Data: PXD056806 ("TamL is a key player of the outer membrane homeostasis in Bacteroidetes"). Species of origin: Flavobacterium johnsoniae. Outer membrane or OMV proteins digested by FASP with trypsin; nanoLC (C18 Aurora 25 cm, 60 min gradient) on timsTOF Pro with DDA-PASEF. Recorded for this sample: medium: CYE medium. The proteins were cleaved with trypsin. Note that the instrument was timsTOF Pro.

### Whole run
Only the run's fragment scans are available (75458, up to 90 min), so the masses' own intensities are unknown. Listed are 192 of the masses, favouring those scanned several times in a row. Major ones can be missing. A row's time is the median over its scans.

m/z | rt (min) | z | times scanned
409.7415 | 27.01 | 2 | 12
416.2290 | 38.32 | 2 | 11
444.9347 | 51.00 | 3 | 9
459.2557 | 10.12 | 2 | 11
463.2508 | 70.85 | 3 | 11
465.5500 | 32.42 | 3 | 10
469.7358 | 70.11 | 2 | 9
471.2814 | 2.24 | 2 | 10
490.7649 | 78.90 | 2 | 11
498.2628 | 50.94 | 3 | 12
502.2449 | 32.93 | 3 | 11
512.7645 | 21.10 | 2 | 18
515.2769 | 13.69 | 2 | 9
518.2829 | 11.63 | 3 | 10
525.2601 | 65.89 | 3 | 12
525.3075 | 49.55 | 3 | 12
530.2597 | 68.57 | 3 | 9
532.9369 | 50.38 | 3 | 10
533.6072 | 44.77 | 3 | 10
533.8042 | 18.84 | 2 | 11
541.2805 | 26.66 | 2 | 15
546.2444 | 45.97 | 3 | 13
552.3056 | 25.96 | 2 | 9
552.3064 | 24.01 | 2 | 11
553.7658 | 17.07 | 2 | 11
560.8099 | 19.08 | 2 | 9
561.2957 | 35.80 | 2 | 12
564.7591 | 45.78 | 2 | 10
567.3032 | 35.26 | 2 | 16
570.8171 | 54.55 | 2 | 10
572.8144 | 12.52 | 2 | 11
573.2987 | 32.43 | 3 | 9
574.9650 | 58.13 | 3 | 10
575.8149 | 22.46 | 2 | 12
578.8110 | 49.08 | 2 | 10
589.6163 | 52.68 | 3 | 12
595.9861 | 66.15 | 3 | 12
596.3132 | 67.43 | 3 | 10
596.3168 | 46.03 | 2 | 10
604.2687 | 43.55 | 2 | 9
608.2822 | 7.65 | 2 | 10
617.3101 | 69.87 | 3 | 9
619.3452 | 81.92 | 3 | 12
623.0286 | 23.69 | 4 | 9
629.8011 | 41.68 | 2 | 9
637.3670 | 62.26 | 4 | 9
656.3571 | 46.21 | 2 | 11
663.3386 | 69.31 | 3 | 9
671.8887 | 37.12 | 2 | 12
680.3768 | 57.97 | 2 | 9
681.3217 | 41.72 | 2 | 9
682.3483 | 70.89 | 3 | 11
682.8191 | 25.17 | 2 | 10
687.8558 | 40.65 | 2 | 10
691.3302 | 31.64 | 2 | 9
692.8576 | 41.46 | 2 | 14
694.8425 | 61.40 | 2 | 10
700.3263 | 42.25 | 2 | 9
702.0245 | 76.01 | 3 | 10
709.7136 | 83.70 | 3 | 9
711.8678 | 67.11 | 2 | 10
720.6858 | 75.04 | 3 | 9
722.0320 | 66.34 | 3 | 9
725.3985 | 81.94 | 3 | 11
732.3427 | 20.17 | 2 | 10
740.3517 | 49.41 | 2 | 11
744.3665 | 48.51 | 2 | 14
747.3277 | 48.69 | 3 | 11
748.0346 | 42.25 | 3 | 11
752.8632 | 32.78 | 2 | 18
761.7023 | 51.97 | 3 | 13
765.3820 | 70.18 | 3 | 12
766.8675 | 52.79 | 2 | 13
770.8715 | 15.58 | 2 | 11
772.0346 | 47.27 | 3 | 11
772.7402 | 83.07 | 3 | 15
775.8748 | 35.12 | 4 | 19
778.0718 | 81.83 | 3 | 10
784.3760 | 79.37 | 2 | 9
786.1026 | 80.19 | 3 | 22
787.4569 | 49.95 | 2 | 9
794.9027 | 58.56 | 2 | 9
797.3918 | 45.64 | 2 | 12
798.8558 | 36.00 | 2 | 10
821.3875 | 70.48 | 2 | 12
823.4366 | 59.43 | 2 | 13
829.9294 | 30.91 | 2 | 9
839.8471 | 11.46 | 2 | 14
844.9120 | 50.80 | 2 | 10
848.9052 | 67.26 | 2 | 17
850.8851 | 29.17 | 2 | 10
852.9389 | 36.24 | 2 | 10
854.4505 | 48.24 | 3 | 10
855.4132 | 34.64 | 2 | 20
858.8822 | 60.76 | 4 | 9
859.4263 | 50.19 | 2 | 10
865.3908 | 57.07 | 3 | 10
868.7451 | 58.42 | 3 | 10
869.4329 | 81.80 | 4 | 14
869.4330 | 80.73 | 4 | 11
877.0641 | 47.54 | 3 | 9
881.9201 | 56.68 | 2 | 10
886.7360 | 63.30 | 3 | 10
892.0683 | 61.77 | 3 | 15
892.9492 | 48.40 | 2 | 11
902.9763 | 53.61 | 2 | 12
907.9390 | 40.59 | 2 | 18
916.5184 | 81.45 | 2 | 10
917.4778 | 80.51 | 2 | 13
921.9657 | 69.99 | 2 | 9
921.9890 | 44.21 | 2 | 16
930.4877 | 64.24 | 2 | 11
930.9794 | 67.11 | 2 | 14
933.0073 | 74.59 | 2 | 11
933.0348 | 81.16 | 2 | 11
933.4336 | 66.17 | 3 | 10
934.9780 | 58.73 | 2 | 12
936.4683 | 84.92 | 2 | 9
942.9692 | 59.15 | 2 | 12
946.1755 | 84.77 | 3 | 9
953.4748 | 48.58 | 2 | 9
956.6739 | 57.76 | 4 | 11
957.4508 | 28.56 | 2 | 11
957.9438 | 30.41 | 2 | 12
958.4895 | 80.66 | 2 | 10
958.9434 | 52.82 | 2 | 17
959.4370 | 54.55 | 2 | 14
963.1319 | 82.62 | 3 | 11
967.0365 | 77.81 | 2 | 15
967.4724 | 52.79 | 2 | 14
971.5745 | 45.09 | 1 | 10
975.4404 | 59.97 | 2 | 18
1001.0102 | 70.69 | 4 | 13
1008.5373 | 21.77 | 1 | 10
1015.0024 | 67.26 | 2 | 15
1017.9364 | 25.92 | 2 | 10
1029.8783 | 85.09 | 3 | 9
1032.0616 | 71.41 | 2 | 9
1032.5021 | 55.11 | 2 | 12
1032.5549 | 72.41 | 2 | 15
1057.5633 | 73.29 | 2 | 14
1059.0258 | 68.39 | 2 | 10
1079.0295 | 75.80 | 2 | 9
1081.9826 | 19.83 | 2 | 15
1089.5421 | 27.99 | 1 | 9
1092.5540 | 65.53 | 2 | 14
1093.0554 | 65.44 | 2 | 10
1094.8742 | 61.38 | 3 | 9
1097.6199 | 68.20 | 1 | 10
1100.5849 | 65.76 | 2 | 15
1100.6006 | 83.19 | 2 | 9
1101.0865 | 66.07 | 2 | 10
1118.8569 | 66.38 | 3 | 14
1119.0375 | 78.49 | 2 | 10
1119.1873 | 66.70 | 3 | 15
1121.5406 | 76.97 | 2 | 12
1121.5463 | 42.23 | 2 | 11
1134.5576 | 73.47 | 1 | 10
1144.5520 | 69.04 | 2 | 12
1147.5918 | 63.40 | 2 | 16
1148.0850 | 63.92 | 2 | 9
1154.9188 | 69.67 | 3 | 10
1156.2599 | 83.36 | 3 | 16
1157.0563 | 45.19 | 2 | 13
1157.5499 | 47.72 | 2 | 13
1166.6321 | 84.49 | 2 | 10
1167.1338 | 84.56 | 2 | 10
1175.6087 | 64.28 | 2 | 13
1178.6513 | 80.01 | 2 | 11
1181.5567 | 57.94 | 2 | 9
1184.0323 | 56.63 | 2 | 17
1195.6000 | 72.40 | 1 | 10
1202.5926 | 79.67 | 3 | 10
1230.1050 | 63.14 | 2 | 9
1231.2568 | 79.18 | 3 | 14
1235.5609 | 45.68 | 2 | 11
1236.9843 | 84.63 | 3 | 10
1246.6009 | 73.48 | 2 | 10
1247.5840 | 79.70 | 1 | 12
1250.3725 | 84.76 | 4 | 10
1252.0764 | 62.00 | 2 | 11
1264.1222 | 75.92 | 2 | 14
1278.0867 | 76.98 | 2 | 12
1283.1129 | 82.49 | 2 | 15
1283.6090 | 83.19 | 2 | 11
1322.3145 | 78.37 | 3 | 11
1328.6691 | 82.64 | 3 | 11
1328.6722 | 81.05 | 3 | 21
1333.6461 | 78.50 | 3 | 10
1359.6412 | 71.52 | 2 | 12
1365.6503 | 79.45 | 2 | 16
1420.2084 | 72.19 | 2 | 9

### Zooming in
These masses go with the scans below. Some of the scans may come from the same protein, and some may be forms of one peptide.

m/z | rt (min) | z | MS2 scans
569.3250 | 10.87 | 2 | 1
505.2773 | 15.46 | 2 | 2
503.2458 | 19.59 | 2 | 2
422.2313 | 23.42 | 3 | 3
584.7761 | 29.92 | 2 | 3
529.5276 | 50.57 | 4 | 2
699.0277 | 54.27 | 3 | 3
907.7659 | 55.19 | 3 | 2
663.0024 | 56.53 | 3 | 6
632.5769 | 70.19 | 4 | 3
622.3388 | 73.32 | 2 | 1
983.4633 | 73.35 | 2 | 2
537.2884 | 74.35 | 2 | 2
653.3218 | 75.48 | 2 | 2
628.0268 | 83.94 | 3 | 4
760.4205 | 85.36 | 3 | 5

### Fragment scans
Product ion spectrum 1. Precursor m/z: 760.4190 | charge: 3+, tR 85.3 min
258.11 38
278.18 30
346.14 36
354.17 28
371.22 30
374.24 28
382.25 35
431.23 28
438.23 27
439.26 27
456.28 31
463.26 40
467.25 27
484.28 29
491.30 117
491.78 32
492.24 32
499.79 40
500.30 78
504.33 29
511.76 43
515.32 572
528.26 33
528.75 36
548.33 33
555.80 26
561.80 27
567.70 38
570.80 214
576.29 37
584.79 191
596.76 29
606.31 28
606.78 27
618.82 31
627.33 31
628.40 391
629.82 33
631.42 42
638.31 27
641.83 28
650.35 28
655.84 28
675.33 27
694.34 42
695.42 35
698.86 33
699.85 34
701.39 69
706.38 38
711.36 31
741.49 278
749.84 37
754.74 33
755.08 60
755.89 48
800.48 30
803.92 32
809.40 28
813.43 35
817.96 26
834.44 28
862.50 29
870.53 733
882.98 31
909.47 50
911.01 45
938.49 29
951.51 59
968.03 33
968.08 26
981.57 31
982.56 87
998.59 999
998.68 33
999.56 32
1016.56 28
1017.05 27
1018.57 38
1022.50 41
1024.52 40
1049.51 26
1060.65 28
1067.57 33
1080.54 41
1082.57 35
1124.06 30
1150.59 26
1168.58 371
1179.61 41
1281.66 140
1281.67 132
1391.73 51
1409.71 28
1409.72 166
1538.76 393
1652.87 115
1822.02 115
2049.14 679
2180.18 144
Sequence: VMDIPHITNFIQELLPAVTK, very high
Explained peaks:
346.14,b3
484.28,int(IQEL)
499.79,y9^2+
515.32,y5
576.29,b10-NH3^2+
584.79,b10^2+
628.40,y6
675.33,b6-H2O
741.49,y7
754.74,parent-NH3^3+
755.08,parent-NH3^3+ M+1
862.50,y15^2+
870.53,y8
882.98,b15^2+
911.01,y16^2+
981.57,y9-NH3
998.59,y9
1016.56,b18^2+
1150.59,b10-H2O
1168.58,b10
1281.67,b11
1391.73,b12-H2O
1409.72,b12
1538.76,b13
2049.14,y18
2180.18,y19

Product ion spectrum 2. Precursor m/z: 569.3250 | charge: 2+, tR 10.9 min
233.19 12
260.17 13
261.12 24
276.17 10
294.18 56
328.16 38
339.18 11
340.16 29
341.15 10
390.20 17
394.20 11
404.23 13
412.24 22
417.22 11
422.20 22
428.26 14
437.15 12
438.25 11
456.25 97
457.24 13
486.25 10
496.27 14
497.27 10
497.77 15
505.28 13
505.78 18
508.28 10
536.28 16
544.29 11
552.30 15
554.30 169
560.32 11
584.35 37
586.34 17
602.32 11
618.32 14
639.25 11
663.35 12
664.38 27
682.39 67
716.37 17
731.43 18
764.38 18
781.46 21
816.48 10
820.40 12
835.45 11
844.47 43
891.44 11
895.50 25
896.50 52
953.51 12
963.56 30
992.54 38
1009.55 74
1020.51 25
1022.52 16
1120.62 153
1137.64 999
Sequence: KNNVKPYFK, very high
Explained peaks:
276.17,y2-H2O
294.18,y2
328.16,int(NNV)
339.18,b3-H2O
340.16,b3-NH3
438.25,b4-H2O
456.25,b4
457.24,y3
496.27,b8^2+
505.28,y8^2+
554.30,y4
560.32,parent-H2O^2+
584.35,b5
664.38,b6-NH3
682.39,y5
781.46,y6
816.48,a7
844.47,b7
895.50,y7
1009.55,y8
1137.64,parent

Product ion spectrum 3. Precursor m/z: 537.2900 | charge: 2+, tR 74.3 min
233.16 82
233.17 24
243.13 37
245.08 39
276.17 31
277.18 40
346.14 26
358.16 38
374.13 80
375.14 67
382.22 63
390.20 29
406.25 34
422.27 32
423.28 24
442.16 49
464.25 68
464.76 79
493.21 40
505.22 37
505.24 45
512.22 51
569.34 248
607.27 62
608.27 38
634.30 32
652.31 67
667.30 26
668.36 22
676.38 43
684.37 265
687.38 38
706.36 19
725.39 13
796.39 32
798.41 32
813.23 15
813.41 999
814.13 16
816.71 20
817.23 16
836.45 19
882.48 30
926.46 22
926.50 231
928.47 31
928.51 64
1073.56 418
Sequence: FLEDFFKK, very high
Explained peaks:
233.16,a2
245.08,int(ED)
390.20,b3
422.27,y3
505.22,b4
569.34,y4
652.31,b5
684.37,y5
796.39,y6-NH3
813.41,y6
926.50,y7
1073.56,parent

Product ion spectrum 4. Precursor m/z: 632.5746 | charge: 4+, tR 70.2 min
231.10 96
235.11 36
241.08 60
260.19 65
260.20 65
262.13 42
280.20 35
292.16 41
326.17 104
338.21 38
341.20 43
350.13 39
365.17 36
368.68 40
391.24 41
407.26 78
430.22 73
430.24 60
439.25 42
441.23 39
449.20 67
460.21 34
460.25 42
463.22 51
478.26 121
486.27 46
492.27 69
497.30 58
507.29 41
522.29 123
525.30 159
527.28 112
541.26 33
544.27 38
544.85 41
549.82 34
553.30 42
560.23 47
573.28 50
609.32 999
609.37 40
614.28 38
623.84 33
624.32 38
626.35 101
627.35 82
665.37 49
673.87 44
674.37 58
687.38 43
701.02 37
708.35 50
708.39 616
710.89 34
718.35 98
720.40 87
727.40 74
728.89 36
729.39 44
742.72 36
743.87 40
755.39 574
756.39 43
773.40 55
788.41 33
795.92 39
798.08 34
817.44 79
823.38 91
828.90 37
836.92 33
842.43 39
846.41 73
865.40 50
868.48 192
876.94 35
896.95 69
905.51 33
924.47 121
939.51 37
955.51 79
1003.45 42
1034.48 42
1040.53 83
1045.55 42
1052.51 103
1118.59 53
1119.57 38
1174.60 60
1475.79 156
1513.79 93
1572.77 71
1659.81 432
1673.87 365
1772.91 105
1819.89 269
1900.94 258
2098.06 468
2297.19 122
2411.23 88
Sequence: TEAKPVEISYKVEESEVSDFLK, very high
Explained peaks:
231.10,b2
260.20,y2
326.17,int(PVE)
391.24,int(YKV)
407.26,y3
430.22,b4
449.20,int(VSDF)
463.22,int(SDFL)
478.26,b9^2+
492.27,b13^3+
522.29,y4
527.28,b5
609.32,y5
623.84,b11^2+
626.35,b6
708.39,y6
727.40,a7
728.89,b13-H2O^2+
729.39,b13-H2O^2+ M+1
742.72,y19^3+
755.39,b7
836.92,b15-H2O^2+
868.48,b8
924.47,y8
955.51,b9
1040.53,y18-H2O^2+
1052.51,b19-NH3^2+
1118.59,b10
1572.77,y13
1659.81,y14
1772.91,y15
1819.89,b16
1900.94,b17-H2O
2098.06,y18
2297.19,y20

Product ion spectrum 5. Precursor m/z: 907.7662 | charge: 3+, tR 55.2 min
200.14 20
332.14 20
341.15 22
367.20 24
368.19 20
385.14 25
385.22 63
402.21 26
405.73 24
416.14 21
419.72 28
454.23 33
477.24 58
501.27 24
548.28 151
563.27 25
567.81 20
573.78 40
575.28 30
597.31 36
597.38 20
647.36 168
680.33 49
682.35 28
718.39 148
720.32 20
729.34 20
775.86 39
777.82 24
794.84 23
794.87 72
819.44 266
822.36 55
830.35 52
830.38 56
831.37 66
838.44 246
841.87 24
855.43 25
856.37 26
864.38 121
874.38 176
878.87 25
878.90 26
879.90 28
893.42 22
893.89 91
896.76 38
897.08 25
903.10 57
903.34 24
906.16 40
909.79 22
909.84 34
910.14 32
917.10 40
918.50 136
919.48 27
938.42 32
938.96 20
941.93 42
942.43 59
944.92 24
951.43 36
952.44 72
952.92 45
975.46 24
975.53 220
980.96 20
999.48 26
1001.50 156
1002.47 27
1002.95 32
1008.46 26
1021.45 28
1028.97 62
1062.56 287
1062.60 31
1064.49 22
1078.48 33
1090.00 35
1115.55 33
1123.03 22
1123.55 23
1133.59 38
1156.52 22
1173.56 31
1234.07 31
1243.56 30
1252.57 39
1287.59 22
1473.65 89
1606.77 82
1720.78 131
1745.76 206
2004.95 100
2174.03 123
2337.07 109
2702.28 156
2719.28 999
Sequence: KQQPDQIYN(deam)GANDDASGVTAVAQMAK, high; else KQQPDQIYNGAN(deam)DDASGVTAVAQMAK, very low
Too few site-determining ions to place the modification firmly.
Explained peaks under the best match:
200.14,y2-H2O
367.20,b3-H2O
368.19,b3-NH3
385.22,b3
416.14,int(ANDD)
419.72,b7^2+
454.23,int(PDQI)
477.24,y4
548.28,y5
597.31,b5
647.36,y6
718.39,y7
794.84,b14^2+
794.87,y17-NH3^2+
819.44,y8
830.35,b15^2+
838.44,b7
893.89,b17-NH3^2+
918.50,y9
942.43,y19^2+
975.53,y10
1001.50,b8
1002.47,b19^2+
1028.97,b20-H2O^2+
1062.56,y11
1078.48,b21-H2O^2+
1123.03,b22^2+
1133.59,y12
1156.52,b10-NH3
1173.56,b10
1243.56,b24-H2O^2+
1252.57,b24^2+
1473.65,b13
1720.78,y18
2174.03,b21
2337.07,y23

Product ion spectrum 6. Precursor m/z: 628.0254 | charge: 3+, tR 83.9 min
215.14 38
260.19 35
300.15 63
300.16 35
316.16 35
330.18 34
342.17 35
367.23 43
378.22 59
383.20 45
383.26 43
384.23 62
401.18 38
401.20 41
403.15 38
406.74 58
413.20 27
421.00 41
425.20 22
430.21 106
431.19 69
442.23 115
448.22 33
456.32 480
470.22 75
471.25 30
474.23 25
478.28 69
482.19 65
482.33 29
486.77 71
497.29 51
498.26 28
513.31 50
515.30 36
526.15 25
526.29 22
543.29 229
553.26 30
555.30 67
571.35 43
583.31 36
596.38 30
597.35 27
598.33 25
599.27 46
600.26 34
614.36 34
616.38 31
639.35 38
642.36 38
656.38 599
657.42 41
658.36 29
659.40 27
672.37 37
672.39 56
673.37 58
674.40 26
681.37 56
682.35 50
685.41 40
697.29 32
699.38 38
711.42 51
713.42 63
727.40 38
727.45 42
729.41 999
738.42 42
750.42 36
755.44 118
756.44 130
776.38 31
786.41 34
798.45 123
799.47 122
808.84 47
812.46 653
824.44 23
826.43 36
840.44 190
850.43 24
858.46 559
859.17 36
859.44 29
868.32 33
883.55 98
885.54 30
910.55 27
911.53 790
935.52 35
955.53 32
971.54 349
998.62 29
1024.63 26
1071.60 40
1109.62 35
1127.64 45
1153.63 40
Sequence: LPAFNIVGVLEGTDPVLK, very high
Explained peaks:
260.19,y2
316.16,int(PAF)
384.23,int(NIVG)
403.15,int(EGTD)
413.20,int(TDPV)
430.21,int(PAFN)
456.32,y4
543.29,b5
571.35,y5
639.35,b6-NH3
642.36,int(PAFNIV)
656.38,b6
672.39,y6
727.45,a7
729.41,y7
738.42,b7-NH3
755.44,b7
812.46,b8
840.44,y8-H2O
858.46,y8
911.53,b9
971.54,y9
1024.63,b10
1109.62,y11-H2O
1127.64,y11

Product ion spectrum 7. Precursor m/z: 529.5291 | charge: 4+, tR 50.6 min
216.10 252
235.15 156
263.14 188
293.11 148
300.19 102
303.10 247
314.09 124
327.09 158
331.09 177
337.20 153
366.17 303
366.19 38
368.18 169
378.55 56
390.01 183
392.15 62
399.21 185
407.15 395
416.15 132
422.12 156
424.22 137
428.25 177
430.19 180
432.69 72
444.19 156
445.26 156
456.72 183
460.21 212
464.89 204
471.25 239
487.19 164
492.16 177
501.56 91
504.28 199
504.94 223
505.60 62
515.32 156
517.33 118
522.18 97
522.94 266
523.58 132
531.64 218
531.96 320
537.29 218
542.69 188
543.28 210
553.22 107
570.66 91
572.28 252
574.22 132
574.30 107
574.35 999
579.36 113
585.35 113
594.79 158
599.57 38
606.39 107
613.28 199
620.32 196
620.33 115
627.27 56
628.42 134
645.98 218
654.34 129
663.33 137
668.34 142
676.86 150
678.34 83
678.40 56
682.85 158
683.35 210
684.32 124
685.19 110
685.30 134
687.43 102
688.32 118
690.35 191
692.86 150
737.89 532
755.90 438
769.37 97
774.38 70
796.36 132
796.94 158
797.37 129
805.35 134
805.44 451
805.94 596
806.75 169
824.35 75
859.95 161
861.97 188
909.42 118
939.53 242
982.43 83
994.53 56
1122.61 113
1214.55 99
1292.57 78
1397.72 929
Sequence: NEYVVLSAHYDHIGIEKK, very high
Explained peaks:
216.10,a2
300.19,int(VLS)
407.15,b3
504.28,y13^3+
517.33,y4
537.29,y14^3+
543.28,y9-NH3^2+
553.22,int(HYDH)
574.35,y5
620.33,y10^2+
687.43,y6
690.35,y12-H2O^2+
755.90,y13^2+
796.94,y14-NH3^2+
805.44,y14^2+
805.94,y14^2+ M+1
939.53,y8
1397.72,y12

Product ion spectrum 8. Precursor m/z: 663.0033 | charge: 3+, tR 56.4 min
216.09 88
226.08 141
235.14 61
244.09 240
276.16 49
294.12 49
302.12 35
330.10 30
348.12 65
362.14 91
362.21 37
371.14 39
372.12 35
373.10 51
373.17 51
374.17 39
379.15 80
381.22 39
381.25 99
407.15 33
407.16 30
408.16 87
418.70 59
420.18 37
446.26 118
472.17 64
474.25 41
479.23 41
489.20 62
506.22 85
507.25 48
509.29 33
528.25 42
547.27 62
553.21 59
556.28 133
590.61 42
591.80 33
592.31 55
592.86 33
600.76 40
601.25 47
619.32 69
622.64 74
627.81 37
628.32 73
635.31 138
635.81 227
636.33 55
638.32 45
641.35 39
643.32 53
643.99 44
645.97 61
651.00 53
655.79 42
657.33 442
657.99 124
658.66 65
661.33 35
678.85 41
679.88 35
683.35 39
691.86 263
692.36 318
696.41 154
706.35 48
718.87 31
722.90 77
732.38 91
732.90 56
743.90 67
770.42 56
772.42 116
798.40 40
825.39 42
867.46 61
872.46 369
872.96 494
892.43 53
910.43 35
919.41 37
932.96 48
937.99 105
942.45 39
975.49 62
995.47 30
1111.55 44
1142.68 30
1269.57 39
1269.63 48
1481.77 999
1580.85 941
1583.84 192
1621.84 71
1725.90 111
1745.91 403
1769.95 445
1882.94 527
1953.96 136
Compared with scan 7, the neutral mass is about 128.10 Da lighter. The peaks in common include scan 7's b3. Moved by the same mass, divided by the ion's charge: that scan's y5 to 446.26 (y4 here), y10^2+ to 556.28 (y9^2+ here), y12 to 1269.63 (y11 here), y13^2+ to 691.86 (y12^2+ here).
Sequence: NEYVVLSAHYDHIGIEK, very high
Explained peaks:
216.09,a2
226.08,b2-H2O
244.09,b2
276.16,y2
362.21,int(YVV)
379.15,a3
407.16,b3
446.26,y4
479.23,y8-NH3^2+
489.20,b4-NH3
506.22,b4
507.25,b9^2+
547.27,y9-H2O^2+
556.28,y9^2+
591.80,y10^2+
635.31,y11^2+
657.33,parent-NH3^3+
683.35,y12-NH3^2+
691.86,y12^2+
692.36,y12^2+ M+1
696.41,y6
732.38,y13-H2O^2+
872.46,y15^2+
872.96,y15^2+ M+1
1111.55,y9
1269.63,y11
1481.77,y13
1580.85,y14
1725.90,y15-H2O

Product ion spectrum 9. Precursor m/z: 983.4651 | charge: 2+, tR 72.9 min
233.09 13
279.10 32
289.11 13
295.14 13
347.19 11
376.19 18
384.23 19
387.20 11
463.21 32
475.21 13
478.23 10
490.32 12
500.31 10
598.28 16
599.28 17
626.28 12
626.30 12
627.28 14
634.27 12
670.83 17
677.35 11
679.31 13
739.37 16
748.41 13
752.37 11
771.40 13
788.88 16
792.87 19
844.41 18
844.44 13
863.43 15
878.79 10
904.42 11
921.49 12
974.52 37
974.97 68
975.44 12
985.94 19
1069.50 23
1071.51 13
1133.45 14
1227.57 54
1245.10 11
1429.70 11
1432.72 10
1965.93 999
Sequence: DYLAYITGFDKSNMAEK, very high
Explained peaks:
279.10,b2
347.19,y3
463.21,b4
478.23,y4
598.28,a5
626.28,b5
670.83,y12^2+
679.31,y6
739.37,b6
752.37,y13^2+
844.41,y15^2+
904.42,y8-H2O
974.97,parent-NH3^2+
1069.50,y9
1227.57,y11
1965.93,parent

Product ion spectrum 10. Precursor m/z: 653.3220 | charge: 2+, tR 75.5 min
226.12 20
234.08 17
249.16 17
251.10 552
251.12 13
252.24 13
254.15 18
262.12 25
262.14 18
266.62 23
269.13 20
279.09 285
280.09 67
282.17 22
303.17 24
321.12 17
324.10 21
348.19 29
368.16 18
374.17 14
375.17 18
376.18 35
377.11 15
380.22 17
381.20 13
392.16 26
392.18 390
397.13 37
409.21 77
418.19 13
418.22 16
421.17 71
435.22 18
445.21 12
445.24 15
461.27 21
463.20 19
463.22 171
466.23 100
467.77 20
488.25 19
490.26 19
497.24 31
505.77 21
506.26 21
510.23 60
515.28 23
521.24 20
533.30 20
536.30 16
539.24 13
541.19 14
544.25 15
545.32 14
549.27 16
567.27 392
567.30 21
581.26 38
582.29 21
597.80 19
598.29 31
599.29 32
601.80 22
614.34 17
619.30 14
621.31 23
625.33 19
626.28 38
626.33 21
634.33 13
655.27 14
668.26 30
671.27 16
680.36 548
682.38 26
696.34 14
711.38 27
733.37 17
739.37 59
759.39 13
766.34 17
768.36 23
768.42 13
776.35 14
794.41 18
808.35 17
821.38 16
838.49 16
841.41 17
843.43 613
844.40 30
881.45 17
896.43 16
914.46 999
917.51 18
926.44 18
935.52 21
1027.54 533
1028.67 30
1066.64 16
Relative to scan 9, this peptide measures about 660.29 Da lighter. Shared peaks include that scan's b2, b4, b5 and b6. Shifted by that mass: that scan's y9 to 409.21 (y3 here), y11 to 567.27 (y5 here).
Sequence: DYLAYITGFDK, very high
Explained peaks:
251.10,a2
262.14,y2
279.09,b2
374.17,b3-H2O
392.18,b3
409.21,y3
421.17,int(TGFD)
435.22,a4
445.21,b4-H2O
463.22,b4
466.23,y4
549.27,y5-H2O
567.27,y5
626.28,b5
680.36,y6
739.37,b6
843.43,y7
914.46,y8
1027.54,y9

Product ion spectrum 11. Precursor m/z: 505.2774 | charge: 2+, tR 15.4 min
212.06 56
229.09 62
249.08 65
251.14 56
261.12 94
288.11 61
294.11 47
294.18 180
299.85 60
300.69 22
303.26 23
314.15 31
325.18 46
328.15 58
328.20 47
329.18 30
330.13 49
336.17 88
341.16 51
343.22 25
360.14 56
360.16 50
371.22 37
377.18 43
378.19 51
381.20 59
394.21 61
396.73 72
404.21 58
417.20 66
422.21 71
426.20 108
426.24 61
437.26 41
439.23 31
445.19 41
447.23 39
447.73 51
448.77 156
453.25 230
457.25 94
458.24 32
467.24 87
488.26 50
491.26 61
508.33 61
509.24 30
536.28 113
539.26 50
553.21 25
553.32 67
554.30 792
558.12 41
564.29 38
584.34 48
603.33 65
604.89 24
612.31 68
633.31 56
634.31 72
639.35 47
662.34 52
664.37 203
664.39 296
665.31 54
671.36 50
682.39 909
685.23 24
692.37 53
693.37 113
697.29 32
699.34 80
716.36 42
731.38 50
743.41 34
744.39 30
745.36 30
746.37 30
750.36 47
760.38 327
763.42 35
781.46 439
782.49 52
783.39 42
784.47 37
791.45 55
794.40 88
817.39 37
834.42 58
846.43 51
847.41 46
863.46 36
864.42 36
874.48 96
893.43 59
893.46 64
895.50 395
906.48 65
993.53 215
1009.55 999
Against scan 2, this peptide measures about 128.10 Da lighter. The peaks in common include scan 2's y2, y3, y4, y5, y6 and y7. Moved by the same mass: scan 2's b7 to 716.36 (b6 here).
Sequence: NNVKPYFK, very high
Explained peaks:
212.06,b2-NH3
294.18,y2
439.23,b4-NH3
457.25,y3
536.28,b5-NH3
553.32,b5
554.30,y4
682.39,y5
699.34,b6-NH3
716.36,b6
781.46,y6
846.43,b7-NH3
863.46,b7
895.50,y7
1009.55,parent

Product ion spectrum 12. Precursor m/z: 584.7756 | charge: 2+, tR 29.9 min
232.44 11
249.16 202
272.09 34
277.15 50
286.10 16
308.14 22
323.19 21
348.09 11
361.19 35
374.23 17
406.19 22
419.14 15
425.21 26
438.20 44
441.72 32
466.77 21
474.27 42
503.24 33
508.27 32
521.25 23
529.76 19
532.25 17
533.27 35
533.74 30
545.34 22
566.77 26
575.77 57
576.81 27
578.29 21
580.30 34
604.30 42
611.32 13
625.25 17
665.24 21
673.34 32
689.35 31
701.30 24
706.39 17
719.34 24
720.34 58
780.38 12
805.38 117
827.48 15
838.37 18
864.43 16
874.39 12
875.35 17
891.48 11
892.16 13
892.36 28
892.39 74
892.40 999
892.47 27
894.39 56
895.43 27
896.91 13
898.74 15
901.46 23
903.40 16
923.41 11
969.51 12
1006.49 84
Sequence: YLSSDELEGR, very high
Explained peaks:
249.16,a2
277.15,b2
361.19,y3
419.14,int(SSDE)
474.27,y4
503.24,y9^2+
575.77,parent-H2O^2+
701.30,y6-NH3
805.38,y7
874.39,y8-H2O
892.40,y8

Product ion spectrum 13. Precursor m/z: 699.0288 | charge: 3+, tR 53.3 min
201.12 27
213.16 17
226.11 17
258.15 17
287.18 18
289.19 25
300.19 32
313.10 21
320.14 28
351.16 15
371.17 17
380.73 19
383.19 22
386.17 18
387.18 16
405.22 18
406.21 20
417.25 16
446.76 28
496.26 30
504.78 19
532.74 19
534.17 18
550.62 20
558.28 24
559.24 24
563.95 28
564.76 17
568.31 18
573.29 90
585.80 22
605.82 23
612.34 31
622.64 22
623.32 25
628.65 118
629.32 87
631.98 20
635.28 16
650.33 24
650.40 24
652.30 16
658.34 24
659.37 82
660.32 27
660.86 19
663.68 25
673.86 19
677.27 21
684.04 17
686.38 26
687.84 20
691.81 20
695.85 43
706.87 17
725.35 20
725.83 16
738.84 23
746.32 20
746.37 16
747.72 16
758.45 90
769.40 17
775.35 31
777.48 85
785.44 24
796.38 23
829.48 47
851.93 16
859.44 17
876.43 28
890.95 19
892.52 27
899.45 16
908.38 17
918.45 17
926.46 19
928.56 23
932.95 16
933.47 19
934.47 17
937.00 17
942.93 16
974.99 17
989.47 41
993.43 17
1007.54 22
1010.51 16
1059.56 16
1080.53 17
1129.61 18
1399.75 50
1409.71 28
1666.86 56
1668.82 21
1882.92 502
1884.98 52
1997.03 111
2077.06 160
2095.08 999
Sequence: VLSEEKVSTDDDKIEIFK, very high
Explained peaks:
213.16,b2
300.19,b3
380.73,y6-NH3^2+
387.18,int(EEK)
446.76,y7^2+
558.28,b5
686.38,b6
769.40,y13^2+
777.48,y6
785.44,b7
892.52,y7
932.95,y16-H2O^2+
974.99,b17^2+
1007.54,y8
1409.71,y12
1666.86,y14
1882.92,y16
2095.08,parent

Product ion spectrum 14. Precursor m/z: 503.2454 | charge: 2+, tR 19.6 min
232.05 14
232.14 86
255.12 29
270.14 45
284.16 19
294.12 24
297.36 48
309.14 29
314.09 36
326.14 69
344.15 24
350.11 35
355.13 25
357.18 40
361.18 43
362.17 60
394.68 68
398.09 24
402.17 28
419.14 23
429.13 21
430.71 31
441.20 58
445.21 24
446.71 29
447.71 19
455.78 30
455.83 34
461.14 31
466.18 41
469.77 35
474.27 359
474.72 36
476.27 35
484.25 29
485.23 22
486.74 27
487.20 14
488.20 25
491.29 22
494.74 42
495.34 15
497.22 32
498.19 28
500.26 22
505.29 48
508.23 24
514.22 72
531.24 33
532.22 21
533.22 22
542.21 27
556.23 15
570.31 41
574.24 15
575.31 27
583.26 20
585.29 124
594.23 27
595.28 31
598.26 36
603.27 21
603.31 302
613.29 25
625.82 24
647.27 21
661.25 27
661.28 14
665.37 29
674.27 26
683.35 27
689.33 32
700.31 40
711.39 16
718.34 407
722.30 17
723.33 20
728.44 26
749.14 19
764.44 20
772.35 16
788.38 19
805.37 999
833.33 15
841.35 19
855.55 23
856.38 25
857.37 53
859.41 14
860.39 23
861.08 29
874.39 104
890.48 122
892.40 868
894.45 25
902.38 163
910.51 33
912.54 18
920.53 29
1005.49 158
Compared with scan 12, this peptide measures about 163.06 Da lighter. Shared peaks include that scan's y3, y4, y7 and y8.
Sequence: LSSDELEGR, very high
Explained peaks:
232.14,y2
270.14,b3-H2O
344.15,y3-NH3
361.18,y3
419.14,int(SSDE)
446.71,y8^2+
474.27,y4
487.20,int(DELE)
514.22,b5-H2O
532.22,b5
585.29,y5-H2O
603.31,y5
718.34,y6
805.37,y7
874.39,y8-H2O
892.40,y8
1005.49,parent

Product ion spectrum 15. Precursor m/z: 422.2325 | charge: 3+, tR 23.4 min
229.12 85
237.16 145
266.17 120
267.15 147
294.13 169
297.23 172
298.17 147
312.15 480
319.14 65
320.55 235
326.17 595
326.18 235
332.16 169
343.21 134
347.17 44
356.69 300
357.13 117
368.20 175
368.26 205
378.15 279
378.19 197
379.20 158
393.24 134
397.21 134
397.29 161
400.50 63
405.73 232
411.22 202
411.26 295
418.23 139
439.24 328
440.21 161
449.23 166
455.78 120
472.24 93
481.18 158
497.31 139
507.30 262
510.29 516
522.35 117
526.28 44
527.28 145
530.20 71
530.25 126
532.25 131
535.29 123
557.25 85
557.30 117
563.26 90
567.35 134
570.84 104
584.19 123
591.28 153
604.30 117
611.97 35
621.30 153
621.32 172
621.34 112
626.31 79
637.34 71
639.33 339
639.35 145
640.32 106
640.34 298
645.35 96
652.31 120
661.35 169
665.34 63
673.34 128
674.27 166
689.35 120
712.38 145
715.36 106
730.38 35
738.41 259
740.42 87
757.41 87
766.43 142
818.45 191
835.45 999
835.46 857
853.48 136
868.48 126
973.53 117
Compared with scan 4, this peptide measures about 1262.59 Da lighter. The peaks in common include that scan's b5 and b8. Moved by the same mass: that scan's y14 to 397.21 (y3 here), y18 to 835.46 (y7 here).
Sequence: TEAKPVEISYK, very high
Explained peaks:
379.20,y3-H2O
397.21,y3
418.23,y7^2+
510.29,y4
527.28,b5
621.32,y5-H2O
639.33,y5
738.41,y6
835.46,y7
868.48,b8

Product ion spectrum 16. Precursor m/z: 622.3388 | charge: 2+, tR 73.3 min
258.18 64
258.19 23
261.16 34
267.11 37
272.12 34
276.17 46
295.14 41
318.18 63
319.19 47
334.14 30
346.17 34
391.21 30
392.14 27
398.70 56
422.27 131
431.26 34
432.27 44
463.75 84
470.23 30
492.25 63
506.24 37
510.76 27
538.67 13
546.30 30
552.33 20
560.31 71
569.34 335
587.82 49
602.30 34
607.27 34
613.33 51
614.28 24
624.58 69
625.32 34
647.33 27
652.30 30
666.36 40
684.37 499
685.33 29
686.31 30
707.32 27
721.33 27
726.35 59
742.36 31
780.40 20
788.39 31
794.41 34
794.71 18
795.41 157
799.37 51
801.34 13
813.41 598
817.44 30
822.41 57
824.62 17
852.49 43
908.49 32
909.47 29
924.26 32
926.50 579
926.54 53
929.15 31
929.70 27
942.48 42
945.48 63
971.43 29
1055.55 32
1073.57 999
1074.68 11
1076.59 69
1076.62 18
Compared with scan 3, the neutral mass is about 170.10 Da heavier. Shared peaks include scan 3's y3, y4, y5, y6 and y7. Moved by the same mass: that scan's b3 to 560.31 (b5 here), b5 to 822.41 (b7 here).
Sequence: AVFLEDFFKK, very high
Explained peaks:
258.18,y2-NH3
318.18,b3
392.14,int(EDF)
398.70,y6-NH3^2+
422.27,y3
431.26,b4
463.75,y7^2+
560.31,b5
569.34,y4
613.33,parent-H2O^2+
666.36,y5-H2O
684.37,y5
795.41,y6-H2O
813.41,y6
822.41,b7
908.49,y7-H2O
909.47,y7-NH3
926.50,y7
1055.55,y8-H2O
1073.57,y8

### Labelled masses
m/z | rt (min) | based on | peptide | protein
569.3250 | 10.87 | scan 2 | KNNVKPYFK | Peptidase family M28 (A0A1M5LFZ9)
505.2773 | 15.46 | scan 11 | NNVKPYFK | Peptidase family M28 (A0A1M5LFZ9)
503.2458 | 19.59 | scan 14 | LSSDELEGR | Peptidase family M28 (A0A1M5LFZ9)
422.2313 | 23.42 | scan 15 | TEAKPVEISYK | Peptidase family M28 (A0A1M5LFZ9)
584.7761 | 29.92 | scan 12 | YLSSDELEGR | Peptidase family M28 (A0A1M5LFZ9)
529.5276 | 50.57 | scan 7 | NEYVVLSAHYDHIGIEKK | Peptidase family M28 (A0A1M5LFZ9)
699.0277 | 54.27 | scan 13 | VLSEEKVSTDDDKIEIFK | Lipoprotein (A0A1M5JPG0)
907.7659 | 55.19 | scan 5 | KQQPDQIYN(deam)GANDDASGVTAVAQMAK (site uncertain) | Peptidase family M28 (A0A1M5LFZ9)
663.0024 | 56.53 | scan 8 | NEYVVLSAHYDHIGIEK | Peptidase family M28 (A0A1M5LFZ9)
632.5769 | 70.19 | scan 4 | TEAKPVEISYKVEESEVSDFLK | Peptidase family M28 (A0A1M5LFZ9)
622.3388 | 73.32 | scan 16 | AVFLEDFFKK | Peptidase family M28 (A0A1M5LFZ9)
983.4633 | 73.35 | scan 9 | DYLAYITGFDKSNMAEK | Peptidase family M28 (A0A1M5LFZ9)
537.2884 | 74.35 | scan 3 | FLEDFFKK | Peptidase family M28 (A0A1M5LFZ9)
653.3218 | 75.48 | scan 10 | DYLAYITGFDK | Peptidase family M28 (A0A1M5LFZ9)
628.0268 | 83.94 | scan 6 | LPAFNIVGVLEGTDPVLK | Peptidase family M28 (A0A1M5LFZ9)
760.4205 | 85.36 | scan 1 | VMDIPHITNFIQELLPAVTK | Peptidase family M28 (A0A1M5LFZ9)

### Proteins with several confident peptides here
- Scans 1, 2, 3, 4, 5, 6, 7, 8, 9, 10, 11, 12, 14, 15 and 16: 15 peptides of Peptidase family M28 (SAMN05444388_103440, A0A1M5LFZ9). These scans cover residues 29-60, 71-88, 99-159, 216-232 and 293-312 of its 325 residues.